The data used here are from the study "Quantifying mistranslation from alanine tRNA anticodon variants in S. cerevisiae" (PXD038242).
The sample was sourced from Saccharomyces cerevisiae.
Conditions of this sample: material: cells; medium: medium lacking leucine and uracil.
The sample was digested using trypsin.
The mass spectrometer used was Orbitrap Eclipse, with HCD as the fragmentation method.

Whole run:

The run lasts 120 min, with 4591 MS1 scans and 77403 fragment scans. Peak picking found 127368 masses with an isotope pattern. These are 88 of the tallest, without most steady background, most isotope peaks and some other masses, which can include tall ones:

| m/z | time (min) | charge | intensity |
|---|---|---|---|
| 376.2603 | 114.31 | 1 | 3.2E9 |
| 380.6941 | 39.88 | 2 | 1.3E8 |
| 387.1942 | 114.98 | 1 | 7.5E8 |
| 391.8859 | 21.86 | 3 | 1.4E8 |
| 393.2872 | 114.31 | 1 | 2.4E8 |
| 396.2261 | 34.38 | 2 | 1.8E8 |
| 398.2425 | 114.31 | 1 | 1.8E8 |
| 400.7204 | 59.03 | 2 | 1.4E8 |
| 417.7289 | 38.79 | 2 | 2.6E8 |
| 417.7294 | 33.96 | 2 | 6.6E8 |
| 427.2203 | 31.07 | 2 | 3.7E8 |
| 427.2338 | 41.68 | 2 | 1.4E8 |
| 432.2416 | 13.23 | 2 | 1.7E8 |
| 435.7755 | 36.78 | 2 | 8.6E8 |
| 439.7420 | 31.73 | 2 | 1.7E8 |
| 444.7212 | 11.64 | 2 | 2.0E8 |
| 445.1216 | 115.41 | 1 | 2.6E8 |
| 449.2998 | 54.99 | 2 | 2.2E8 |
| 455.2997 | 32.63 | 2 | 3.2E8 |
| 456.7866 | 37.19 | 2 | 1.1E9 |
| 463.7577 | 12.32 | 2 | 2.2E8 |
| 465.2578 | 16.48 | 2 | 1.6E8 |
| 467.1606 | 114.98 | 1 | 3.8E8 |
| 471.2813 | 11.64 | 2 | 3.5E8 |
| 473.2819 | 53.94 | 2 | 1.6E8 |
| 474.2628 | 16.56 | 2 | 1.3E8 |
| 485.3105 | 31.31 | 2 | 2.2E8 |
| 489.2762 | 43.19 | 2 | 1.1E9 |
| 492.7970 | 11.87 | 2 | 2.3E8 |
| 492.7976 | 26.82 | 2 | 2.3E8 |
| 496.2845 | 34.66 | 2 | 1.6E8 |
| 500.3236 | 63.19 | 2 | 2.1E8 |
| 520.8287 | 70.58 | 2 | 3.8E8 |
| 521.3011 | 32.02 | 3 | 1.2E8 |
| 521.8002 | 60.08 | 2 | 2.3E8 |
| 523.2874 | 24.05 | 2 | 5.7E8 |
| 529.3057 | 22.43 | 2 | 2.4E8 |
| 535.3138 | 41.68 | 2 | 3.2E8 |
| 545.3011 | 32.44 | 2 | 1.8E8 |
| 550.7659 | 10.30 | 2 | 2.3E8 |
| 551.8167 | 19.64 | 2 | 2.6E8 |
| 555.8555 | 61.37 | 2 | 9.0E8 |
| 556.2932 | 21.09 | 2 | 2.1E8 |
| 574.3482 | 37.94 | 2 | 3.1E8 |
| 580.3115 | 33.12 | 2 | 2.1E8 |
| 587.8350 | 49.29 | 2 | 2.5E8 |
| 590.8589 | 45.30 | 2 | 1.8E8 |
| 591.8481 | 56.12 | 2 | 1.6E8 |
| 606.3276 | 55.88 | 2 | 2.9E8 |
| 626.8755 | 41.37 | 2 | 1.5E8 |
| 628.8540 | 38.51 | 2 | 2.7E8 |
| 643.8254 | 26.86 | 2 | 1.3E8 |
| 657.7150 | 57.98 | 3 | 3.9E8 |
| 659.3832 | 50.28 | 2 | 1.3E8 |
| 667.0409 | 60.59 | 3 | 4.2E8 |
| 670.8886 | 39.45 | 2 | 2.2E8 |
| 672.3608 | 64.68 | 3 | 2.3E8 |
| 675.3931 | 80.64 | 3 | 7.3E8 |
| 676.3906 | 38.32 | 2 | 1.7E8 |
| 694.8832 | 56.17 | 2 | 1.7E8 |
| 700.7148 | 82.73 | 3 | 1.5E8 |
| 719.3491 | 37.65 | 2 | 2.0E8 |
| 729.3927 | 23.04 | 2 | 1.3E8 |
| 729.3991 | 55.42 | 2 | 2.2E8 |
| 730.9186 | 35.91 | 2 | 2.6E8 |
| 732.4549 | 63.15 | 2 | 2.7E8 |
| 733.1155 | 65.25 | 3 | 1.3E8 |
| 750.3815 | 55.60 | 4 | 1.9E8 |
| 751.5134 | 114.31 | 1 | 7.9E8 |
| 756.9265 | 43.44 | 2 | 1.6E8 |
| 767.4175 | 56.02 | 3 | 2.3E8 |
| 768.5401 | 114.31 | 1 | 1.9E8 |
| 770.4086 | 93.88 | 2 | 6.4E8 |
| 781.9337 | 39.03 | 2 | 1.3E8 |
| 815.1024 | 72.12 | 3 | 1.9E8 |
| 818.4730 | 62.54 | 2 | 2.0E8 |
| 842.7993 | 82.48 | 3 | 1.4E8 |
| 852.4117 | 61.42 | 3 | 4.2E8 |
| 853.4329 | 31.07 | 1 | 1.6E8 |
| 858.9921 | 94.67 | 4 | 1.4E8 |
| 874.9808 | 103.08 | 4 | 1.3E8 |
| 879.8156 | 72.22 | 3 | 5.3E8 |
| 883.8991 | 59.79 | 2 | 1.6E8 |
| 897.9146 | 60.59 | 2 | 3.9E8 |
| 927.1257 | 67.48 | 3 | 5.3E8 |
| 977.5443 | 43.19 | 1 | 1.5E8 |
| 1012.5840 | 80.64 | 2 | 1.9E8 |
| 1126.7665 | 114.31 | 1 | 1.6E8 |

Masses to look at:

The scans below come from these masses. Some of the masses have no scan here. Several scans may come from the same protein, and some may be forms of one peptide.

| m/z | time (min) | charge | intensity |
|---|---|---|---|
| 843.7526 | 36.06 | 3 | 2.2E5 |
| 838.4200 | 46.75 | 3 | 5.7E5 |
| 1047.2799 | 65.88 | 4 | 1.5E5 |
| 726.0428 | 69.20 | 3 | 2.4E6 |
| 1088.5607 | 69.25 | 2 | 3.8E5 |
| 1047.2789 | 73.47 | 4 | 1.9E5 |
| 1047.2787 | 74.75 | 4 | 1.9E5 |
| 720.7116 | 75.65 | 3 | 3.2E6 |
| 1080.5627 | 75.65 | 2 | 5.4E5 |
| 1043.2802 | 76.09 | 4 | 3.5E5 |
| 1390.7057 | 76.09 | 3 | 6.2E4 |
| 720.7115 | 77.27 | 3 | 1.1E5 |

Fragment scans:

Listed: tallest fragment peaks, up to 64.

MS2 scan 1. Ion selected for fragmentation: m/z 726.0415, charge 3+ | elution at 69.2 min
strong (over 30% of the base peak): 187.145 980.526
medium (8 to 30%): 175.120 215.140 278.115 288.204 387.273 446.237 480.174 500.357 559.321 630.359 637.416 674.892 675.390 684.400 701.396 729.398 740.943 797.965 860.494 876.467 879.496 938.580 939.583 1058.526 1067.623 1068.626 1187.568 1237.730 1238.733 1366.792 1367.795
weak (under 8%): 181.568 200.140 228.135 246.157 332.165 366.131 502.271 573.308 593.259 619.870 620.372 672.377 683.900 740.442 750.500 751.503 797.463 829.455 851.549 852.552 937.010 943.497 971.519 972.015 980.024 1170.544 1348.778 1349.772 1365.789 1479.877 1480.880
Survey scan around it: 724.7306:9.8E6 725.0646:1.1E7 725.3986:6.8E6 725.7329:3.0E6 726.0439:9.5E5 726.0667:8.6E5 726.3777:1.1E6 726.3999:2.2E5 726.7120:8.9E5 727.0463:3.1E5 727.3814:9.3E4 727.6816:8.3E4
What each peak is: 701.396 is y_7+ | 630.359 is y_6+ | 876.467 is b_8+ | 446.237 is y_4+ | 559.321 is y_5+ | 175.120 is y_1+ | 1187.568 is y_11+ | 1058.526 is y_10+ | 729.398 is b_7+ | 672.377 is b_6+ | 246.157 is y_2+ | 829.455 is y_8+ | 943.497 is y_9+ | 573.308 is b_5+ | 502.271 is b_4+ | 1170.544 is y_11-NH3+ | 332.165 is b_3+ | 228.135 is int(AVG)
Peptide: M(ox)AIK(ac)AVGFIEDNQAAIAEAR - near certain

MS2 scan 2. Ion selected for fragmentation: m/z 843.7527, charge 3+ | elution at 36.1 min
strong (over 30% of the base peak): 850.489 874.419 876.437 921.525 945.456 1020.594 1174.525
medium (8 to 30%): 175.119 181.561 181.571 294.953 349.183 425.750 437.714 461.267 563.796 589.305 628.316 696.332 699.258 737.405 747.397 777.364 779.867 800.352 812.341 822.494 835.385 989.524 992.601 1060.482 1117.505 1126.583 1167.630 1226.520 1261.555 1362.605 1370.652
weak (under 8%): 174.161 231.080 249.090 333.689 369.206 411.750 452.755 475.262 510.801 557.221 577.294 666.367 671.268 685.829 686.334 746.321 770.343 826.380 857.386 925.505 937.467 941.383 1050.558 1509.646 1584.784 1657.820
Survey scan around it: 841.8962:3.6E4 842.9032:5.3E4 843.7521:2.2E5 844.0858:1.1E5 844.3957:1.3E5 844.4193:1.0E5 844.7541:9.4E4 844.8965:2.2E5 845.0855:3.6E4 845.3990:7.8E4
What each peak is: 874.419 is y_8+ | 1020.594 is b_9+ | 1174.525 is y_12+ | 921.525 is b_8+ | 850.489 is b_7+ | 945.456 is y_9+ | 437.714 is y_8++ | 461.267 is b_8++ | 1362.605 is y_14+ | 1261.555 is y_13+ | 1117.505 is y_11+ | 737.405 is b_6+ | 777.364 is y_7+ | 425.750 is b_7++ | 175.119 is y_1+ | 1167.630 is b_10+ | 1060.482 is y_10+ | 992.601 is a_9+ | 822.494 is a_7+ | 589.305 is y_5+ | 475.262 is y_4+ | 369.206 is b_6++ | 333.689 is b_5++ | 452.755 is b_8-NH3++ | 857.386 is y_8-NH3+ | 1509.646 is y_15+ | 510.801 is b_9++ | 666.367 is b_5+ | 231.080 is int(M(ox)T-H2O) | 746.321 is y_15-H2O++ | 1584.784 is b_15+ | 249.090 is int(M(ox)T)
Peptide: NRPQK(ac)AIAVM(ox)TSGGDAPGMNSNVR - near certain

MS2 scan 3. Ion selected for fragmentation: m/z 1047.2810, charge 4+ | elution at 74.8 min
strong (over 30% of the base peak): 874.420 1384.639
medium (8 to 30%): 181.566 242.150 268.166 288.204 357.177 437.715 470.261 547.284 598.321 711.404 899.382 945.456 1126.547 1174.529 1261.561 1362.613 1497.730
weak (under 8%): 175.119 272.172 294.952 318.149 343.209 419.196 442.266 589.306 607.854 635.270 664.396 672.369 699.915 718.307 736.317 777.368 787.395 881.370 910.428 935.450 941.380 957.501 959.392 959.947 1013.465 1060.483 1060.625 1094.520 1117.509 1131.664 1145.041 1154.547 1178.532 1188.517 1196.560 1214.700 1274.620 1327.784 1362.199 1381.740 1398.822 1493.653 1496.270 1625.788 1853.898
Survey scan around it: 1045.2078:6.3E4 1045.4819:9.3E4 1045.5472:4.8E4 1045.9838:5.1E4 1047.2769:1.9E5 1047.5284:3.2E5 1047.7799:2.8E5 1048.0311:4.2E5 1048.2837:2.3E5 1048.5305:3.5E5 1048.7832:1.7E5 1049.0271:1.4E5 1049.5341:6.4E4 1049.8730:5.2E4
What each peak is: 874.420 is y_8+ | 945.456 is y_9+ | 1174.529 is y_12+ | 1362.613 is y_14+ | 1261.561 is y_13+ | 437.715 is y_8++ | 899.382 is b_7+ | 1117.509 is y_11+ | 318.149 is b_2+ | 881.370 is b_7-H2O+ | 777.368 is y_7+ | 1196.560 is b_10+ | 175.119 is y_1+ | 1060.483 is y_10+ | 736.317 is b_6+ | 1493.653 is y_15+ | 1178.532 is b_10-H2O+ | 419.196 is b_3+ | 589.306 is y_5+ | 635.270 is b_5+ | 1362.199 is y_26++ | 718.307 is b_6-H2O+
Peptide: M(ox)K(ac)TTDTYPSLPK(ac)PLNRPQK(ac)AIAVMTSGGDAPGMNSNVR - toss-up

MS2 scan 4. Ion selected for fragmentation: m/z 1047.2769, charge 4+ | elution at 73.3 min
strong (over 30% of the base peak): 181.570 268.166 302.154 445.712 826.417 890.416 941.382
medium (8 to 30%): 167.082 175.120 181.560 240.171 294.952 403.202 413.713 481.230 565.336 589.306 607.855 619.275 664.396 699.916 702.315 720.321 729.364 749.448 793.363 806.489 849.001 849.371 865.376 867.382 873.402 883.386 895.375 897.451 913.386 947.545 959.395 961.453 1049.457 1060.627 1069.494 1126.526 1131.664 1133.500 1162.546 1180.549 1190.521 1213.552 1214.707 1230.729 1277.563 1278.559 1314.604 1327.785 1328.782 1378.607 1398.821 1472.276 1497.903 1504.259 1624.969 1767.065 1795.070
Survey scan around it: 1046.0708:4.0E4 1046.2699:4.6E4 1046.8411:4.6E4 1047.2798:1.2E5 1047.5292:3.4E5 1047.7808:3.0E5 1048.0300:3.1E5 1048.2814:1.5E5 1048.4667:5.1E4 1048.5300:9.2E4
What each peak is: 890.416 is y_8+ | 826.417 is y_8-CH4SO+ | 445.712 is y_8++ | 302.154 is b_2+ | 1190.521 is y_12+ | 883.386 is b_7+ | 961.453 is y_9+ | 1126.526 is y_12-CH4SO+ | 897.451 is y_9-CH4SO+ | 1278.559 is y_13+ isotope | 865.376 is b_7-H2O+ | 1213.552 is y_13-CH4SO+ | 1314.604 is y_14-CH4SO+ | 1378.607 is y_14+ | 403.202 is b_3+ | 1277.563 is y_13+ | 1133.500 is y_11+ | 793.363 is y_7+ | 702.315 is b_6-H2O+ | 1180.549 is b_10+ | 1162.546 is b_10-H2O+ | 720.321 is b_6+ | 175.120 is y_1+ | 565.336 is int(PSLPK(ac)) | 729.364 is y_7-CH4SO+ | 413.713 is y_8-CH4SO++ | 619.275 is b_5+ | 589.306 is y_5+ | 1049.457 is b_9-H2O+ | 481.230 is y_9++
Peptide: MK(ac)TTDTYPSLPK(ac)PLNRPQK(ac)AIAVMTSGGDAPGM(ox)NSNVR - long shot

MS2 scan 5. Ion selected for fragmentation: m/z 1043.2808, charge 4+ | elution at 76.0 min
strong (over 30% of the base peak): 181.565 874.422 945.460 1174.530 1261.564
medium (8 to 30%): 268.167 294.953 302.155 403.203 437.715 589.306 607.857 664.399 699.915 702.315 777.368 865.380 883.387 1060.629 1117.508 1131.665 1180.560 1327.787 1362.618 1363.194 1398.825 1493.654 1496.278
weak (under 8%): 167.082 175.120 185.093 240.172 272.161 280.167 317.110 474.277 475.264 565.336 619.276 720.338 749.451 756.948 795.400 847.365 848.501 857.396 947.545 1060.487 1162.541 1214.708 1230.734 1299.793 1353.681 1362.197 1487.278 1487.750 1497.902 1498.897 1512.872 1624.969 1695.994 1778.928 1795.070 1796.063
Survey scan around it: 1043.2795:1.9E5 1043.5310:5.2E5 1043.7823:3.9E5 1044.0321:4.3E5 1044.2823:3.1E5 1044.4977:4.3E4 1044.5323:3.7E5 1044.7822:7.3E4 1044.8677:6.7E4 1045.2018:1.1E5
Relative to scan 2, the neutral mass is about 1640.86 Da heavier. Shared peaks include that scan's y_8+, y_8++, y_9+, y_10+, y_11+, y_12+, y_13+ and y_14+.
What each peak is: 874.422 is y_8+ | 945.460 is y_9+ | 1174.530 is y_12+ | 1261.564 is y_13+ | 437.715 is y_8++ | 268.167 is int(PK(ac)) | 1362.618 is y_14+ | 1117.508 is y_11+ | 865.380 is b_7-H2O+ | 302.155 is b_2+ | 777.368 is y_7+ | 883.387 is b_7+ | 1493.654 is y_15+ | 1180.560 is b_10+ | 403.203 is b_3+ | 702.315 is b_6-H2O+ | 589.306 is y_5+ | 1060.487 is y_10+ | 565.336 is int(PSLPK(ac)) | 175.120 is y_1+ | 167.082 is int(PS-H2O) | 475.264 is y_4+ | 1162.541 is b_10-H2O+ | 240.172 is int(PK(ac)-CO) | 619.276 is b_5+ | 857.396 is y_8-NH3+ | 1362.197 is y_26++ | 272.161 is int(K(ac)T) | 1353.681 is y_26-NH3++ | 317.110 is int(SGGD) | 185.093 is int(PS)
Peptide: MK(ac)TTDTYPSLPK(ac)PLNRPQK(ac)AIAVMTSGGDAPGMNSNVR - very likely

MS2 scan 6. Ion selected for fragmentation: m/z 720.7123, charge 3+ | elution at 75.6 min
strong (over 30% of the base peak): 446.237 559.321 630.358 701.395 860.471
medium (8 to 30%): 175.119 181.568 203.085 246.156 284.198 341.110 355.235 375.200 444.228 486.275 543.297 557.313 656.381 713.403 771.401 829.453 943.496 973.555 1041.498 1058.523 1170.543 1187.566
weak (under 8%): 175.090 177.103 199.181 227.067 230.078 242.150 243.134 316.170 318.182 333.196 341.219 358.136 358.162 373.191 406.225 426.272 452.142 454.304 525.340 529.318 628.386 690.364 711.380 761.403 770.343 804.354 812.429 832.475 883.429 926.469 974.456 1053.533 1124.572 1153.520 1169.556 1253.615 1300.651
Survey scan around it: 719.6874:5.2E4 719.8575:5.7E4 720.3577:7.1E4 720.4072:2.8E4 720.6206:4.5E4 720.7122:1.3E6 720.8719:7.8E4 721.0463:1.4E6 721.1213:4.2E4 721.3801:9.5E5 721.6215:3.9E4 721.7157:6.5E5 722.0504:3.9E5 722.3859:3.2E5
Relative to scan 1, the neutral mass is about 15.99 Da lighter. Shared peaks include that scan's y_4+, y_5+, y_6+, y_7+, y_8+, y_9+, y_10+ and y_11+. Shifted by that mass: that scan's b_3+ to 316.170, b_4+ to 486.275, b_5+ to 557.313, b_6+ to 656.381, b_7+ to 713.403.
What each peak is: 630.358 is y_6+ | 701.395 is y_7+ | 559.321 is y_5+ | 446.237 is y_4+ | 860.471 is b_8+ | 246.156 is y_2+ | 1187.566 is y_11+ | 1058.523 is y_10+ | 557.313 is b_5+ | 656.381 is b_6+ | 713.403 is b_7+ | 829.453 is y_8+ | 486.275 is b_4+ | 943.496 is y_9+ | 1170.543 is y_11-NH3+ | 375.200 is y_3+ | 203.085 is b_2+ | 355.235 is int(AIK(ac)) | 175.119 is y_1+ | 1041.498 is y_10-NH3+ | 973.555 is b_9+ | 284.198 is int(IK(ac)) | 243.134 is int(IE) | 341.219 is int(K(ac)AV) | 175.090 is a_2+ | 426.272 is int(AIK(ac)A) | 242.150 is int(K(ac)A) | 812.429 is y_8-NH3+ | 358.136 is int(DNQ) | 1169.556 is y_11-H2O+ | 832.475 is a_8+ | 926.469 is y_9-NH3+ | 316.170 is b_3+ | 454.304 is int(IK(ac)AV) | 230.078 is int(DN) | 318.182 is int(GFI) | 529.318 is a_5+ | 628.386 is a_6+ | 1300.651 is y_12+ | 358.162 is int(IED) | 406.225 is y_8-H2O++
Peptide: MAIK(ac)AVGFIEDNQAAIAEAR - near certain

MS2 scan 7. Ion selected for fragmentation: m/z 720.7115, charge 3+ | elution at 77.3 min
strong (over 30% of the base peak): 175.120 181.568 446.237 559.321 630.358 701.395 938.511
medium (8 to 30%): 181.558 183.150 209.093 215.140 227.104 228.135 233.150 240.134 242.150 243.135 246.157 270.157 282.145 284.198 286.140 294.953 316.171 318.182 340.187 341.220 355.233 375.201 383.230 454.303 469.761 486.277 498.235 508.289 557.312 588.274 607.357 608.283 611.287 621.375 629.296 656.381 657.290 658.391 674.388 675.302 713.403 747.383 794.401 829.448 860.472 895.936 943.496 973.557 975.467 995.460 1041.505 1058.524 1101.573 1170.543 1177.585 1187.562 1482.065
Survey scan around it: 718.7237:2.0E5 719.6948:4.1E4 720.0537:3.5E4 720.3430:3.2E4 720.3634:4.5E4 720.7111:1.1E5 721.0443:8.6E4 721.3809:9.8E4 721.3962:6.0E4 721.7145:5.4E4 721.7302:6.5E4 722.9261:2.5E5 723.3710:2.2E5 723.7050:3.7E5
The same precursor as scan 6, but 2 min later. The peaks in common include that scan's y_4+, y_5+, y_6+, y_7+, y_8+, y_9+, y_10+ and y_11+.
What each peak is: 701.395 is y_7+ | 630.358 is y_6+ | 559.321 is y_5+ | 446.237 is y_4+ | 175.120 is y_1+ | 860.472 is b_8+ | 829.448 is y_8+ | 246.157 is y_2+ | 375.201 is y_3+ | 557.312 is b_5+ | 270.157 is b_5-H2O++ | 713.403 is b_7+ | 1187.562 is y_11+ | 1058.524 is y_10+ | 943.496 is y_9+ | 1170.543 is y_11-NH3+ | 486.277 is b_4+ | 656.381 is b_6+ | 454.303 is int(IK(ac)AV) | 228.135 is int(AVG) | 242.150 is int(K(ac)A) | 243.135 is int(IE) | 284.198 is int(IK(ac)) | 341.220 is int(K(ac)AV) | 355.233 is int(AIK(ac)) | 215.140 is int(IE-CO) | 316.171 is b_3+ | 973.557 is b_9+ | 318.182 is int(GFI) | 1041.505 is y_10-NH3+
Peptide: MAIK(ac)AVGFIEDNQAAIAEAR - near certain

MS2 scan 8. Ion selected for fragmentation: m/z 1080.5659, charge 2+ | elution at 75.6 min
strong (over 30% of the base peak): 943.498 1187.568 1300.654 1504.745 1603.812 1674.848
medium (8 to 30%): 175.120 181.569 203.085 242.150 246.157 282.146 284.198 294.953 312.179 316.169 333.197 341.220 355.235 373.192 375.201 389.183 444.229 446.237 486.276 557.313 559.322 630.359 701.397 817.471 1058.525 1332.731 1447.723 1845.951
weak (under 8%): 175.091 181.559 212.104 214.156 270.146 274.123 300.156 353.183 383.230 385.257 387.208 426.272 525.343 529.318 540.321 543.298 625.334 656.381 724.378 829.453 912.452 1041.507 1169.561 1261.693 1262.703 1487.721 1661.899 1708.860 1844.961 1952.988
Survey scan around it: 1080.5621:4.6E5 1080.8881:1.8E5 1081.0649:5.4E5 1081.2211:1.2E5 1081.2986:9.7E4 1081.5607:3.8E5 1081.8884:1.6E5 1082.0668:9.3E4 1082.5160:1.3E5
Same neutral mass as scan 6, at another charge and at about the same time. The peaks in common include that scan's y_5+, y_6+, y_7+, y_8+, y_9+, y_10+, y_11+ and y_12+.
What each peak is: 1504.745 is y_14+ | 1603.812 is y_15+ | 1674.848 is y_16+ | 1300.654 is y_12+ | 1187.568 is y_11+ | 943.498 is y_9+ | 1447.723 is y_13+ | 446.237 is y_4+ | 246.157 is y_2+ | 355.235 is int(AIK(ac)) | 1058.525 is y_10+ | 486.276 is b_4+ | 284.198 is int(IK(ac)) | 341.220 is int(K(ac)AV) | 203.085 is b_2+ | 557.313 is b_5+ | 630.359 is y_6+ | 242.150 is int(K(ac)A) | 559.322 is y_5+ | 175.120 is y_1+ | 316.169 is b_3+ | 1845.951 is y_17+ isotope | 375.201 is y_3+ | 701.397 is y_7+ | 426.272 is int(AIK(ac)A) | 1487.721 is y_14-NH3+ | 214.156 is int(K(ac)A-CO) | 529.318 is a_5+ | 175.091 is a_2+ | 829.453 is y_8+ | 1169.561 is y_11-H2O+ | 1844.961 is y_17+ | 656.381 is b_6+ | 1041.507 is y_10-NH3+
Peptide: MAIK(ac)AVGFIEDNQAAIAEAR - near certain

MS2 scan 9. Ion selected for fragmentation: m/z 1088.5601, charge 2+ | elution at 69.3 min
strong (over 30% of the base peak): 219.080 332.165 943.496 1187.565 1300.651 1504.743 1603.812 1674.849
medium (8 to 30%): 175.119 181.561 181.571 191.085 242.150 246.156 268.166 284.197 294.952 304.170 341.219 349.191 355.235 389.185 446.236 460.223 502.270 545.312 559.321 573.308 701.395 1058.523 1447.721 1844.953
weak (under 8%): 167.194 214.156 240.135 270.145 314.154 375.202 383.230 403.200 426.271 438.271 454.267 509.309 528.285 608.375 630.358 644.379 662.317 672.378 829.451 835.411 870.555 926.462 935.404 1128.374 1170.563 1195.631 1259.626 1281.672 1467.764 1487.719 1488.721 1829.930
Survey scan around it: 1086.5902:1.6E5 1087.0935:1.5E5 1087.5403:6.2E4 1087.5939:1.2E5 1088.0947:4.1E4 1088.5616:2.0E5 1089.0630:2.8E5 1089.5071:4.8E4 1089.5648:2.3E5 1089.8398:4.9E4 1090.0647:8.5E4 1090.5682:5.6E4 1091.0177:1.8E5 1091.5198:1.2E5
Same neutral mass as scan 1, at another charge and at about the same time. Shared peaks include scan 1's y_4+, y_5+, y_6+, y_7+, y_8+, y_9+, y_10+ and y_11+.
What each peak is: 1504.743 is y_14+ | 1603.812 is y_15+ | 1674.849 is y_16+ | 332.165 is b_3+ | 1187.565 is y_11+ | 943.496 is y_9+ | 1300.651 is y_12+ | 219.080 is b_2+ | 1844.953 is y_17+ | 1447.721 is y_13+ | 446.236 is y_4+ | 246.156 is y_2+ | 502.270 is b_4+ | 573.308 is b_5+ | 175.119 is y_1+ | 1058.523 is y_10+ | 191.085 is a_2+ | 304.170 is a_3+ | 268.166 is b_3-CH4SO+ | 701.395 is y_7+ | 355.235 is int(AIK(ac)) | 341.219 is int(K(ac)AV) | 284.197 is int(IK(ac)) | 559.321 is y_5+ | 242.150 is int(K(ac)A) | 545.312 is a_5+ | 375.202 is y_3+ | 509.309 is b_5-CH4SO+ | 438.271 is b_4-CH4SO+ | 608.375 is b_6-CH4SO+ | 1488.721 is y_14-NH3+ isotope | 1487.719 is y_14-NH3+ | 829.451 is y_8+ | 214.156 is int(K(ac)A-CO) | 630.358 is y_6+ | 926.462 is y_9-NH3+ | 672.378 is b_6+ | 314.154 is b_3-H2O+ | 644.379 is a_6+ | 426.271 is int(AIK(ac)A)
Peptide: M(ox)AIK(ac)AVGFIEDNQAAIAEAR - near certain

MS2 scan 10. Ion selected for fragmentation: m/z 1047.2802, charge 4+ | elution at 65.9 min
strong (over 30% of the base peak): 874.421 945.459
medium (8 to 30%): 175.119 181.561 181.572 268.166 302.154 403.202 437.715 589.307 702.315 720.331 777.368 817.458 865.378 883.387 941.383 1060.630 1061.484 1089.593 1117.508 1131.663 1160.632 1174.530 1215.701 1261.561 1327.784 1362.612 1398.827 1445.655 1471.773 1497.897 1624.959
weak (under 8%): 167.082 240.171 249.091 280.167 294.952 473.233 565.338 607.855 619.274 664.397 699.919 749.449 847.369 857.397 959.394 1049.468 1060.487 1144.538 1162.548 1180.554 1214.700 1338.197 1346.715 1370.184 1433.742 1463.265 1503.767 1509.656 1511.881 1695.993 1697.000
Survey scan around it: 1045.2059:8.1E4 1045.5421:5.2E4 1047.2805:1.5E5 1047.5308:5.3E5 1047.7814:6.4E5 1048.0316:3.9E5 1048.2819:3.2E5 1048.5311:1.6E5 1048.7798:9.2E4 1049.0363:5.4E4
What each peak is: 874.421 is y_8+ | 945.459 is y_9+ | 1174.530 is y_12+ | 437.715 is y_8++ | 268.166 is int(PK(ac)) | 1362.612 is y_14+ | 865.378 is b_7-H2O+ | 302.154 is b_2+ | 1261.561 is y_13+ | 777.368 is y_7+ | 1117.508 is y_11+ | 589.307 is y_5+ | 883.387 is b_7+ | 403.202 is b_3+ | 702.315 is b_6-H2O+ | 175.119 is y_1+ | 1471.773 is y_28-CH4SO++ | 720.331 is b_6+ | 1445.655 is y_15-CH4SO+ | 1509.656 is y_15+ | 1370.184 is y_26++ | 857.397 is y_8-NH3+ | 1060.487 is y_10+ | 240.171 is int(PK(ac)-CO) | 1162.548 is b_10-H2O+ | 1338.197 is y_26-CH4SO++ | 249.091 is int(M(ox)T) | 619.274 is b_5+ | 473.233 is y_9++ | 1049.468 is b_9-H2O+ | 1503.767 is y_28++ | 1463.265 is b_25++ | 1180.554 is b_10+ | 565.338 is int(PSLPK(ac))
Peptide: MK(ac)TTDTYPSLPK(ac)PLNRPQK(ac)AIAVM(ox)TSGGDAPGMNSNVR - long shot

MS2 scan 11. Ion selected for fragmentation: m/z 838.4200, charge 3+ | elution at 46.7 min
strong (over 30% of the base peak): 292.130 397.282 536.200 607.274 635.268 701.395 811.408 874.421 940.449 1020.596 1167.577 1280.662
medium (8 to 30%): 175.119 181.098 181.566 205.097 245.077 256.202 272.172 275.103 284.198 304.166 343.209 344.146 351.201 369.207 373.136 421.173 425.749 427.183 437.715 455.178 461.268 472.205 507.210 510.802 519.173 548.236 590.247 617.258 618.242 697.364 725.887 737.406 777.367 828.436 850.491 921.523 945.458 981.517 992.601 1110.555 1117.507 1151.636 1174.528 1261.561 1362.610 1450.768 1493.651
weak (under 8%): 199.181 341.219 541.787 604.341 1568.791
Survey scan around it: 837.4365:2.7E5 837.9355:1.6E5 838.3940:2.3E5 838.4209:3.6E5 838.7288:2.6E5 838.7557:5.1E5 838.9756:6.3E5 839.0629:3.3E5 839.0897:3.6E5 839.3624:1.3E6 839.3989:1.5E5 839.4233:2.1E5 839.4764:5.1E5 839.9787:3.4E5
Compared with scan 2, this peptide measures about 16.00 Da lighter. The peaks in common include that scan's y_7+, y_8+, y_8++, y_9+, y_11+, y_12+, y_13+ and y_14+. Moved by the same mass: scan 2's b_10+ to 1151.636, b_15+ to 1568.791, y_15+ to 1493.651.
What each peak is: 874.421 is y_8+ | 811.408 is b_16-H2O++ | 1020.596 is b_9+ | 461.268 is b_8++ | 921.523 is b_8+ | 945.458 is y_9+ | 1174.528 is y_12+ | 437.715 is y_8++ | 1151.636 is b_10+ | 850.491 is b_7+ | 1261.561 is y_13+ | 1362.610 is y_14+ | 737.406 is b_6+ | 1117.507 is y_11+ | 369.207 is b_6++ | 425.749 is b_7++ | 510.802 is b_9++ | 284.198 is int(IAV) | 777.367 is y_7+ | 992.601 is a_9+ | 175.119 is y_1+ | 1493.651 is y_15+ | 1568.791 is b_15+
Peptide: NRPQK(ac)AIAVMTSGGDAPGMNSNVR - near certain

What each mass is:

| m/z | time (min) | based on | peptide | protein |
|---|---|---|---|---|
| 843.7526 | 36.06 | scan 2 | NRPQK(ac)AIAVM(ox)TSGGDAPGMNSNVR | PFK2 |
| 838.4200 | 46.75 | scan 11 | NRPQK(ac)AIAVMTSGGDAPGMNSNVR | PFK2 |
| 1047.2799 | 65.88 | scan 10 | MK(ac)TTDTYPSLPK(ac)PLNRPQK(ac)AIAVM(ox)TSGGDAPGMNSNVR (only a guess) | PFK2, if the peptide is right |
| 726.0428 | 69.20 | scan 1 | M(ox)AIK(ac)AVGFIEDNQAAIAEAR | a variant or close relative of PFK2 |
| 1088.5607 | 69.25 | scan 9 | M(ox)AIK(ac)AVGFIEDNQAAIAEAR | a variant or close relative of PFK2 |
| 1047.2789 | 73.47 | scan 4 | MK(ac)TTDTYPSLPK(ac)PLNRPQK(ac)AIAVMTSGGDAPGM(ox)NSNVR (only a guess) | PFK2, if the peptide is right |
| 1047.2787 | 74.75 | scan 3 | M(ox)K(ac)TTDTYPSLPK(ac)PLNRPQK(ac)AIAVMTSGGDAPGMNSNVR (only a guess) | PFK2, if the peptide is right |
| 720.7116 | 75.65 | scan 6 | MAIK(ac)AVGFIEDNQAAIAEAR | a variant or close relative of PFK2 |
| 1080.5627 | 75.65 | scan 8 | MAIK(ac)AVGFIEDNQAAIAEAR | a variant or close relative of PFK2 |
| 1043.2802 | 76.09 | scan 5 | MK(ac)TTDTYPSLPK(ac)PLNRPQK(ac)AIAVMTSGGDAPGMNSNVR | PFK2 |
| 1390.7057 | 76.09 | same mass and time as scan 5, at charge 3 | MK(ac)TTDTYPSLPK(ac)PLNRPQK(ac)AIAVMTSGGDAPGMNSNVR | PFK2 |
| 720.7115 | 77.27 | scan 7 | MAIK(ac)AVGFIEDNQAAIAEAR | a variant or close relative of PFK2 |

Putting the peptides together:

- Scans 1, 2, 5, 6, 7, 8, 9 and 11: 3 peptides of ATP-dependent 6-phosphofructokinase subunit beta (PFK2, P16862) or of its close relatives. Scans 3, 4 and 10 may belong here too.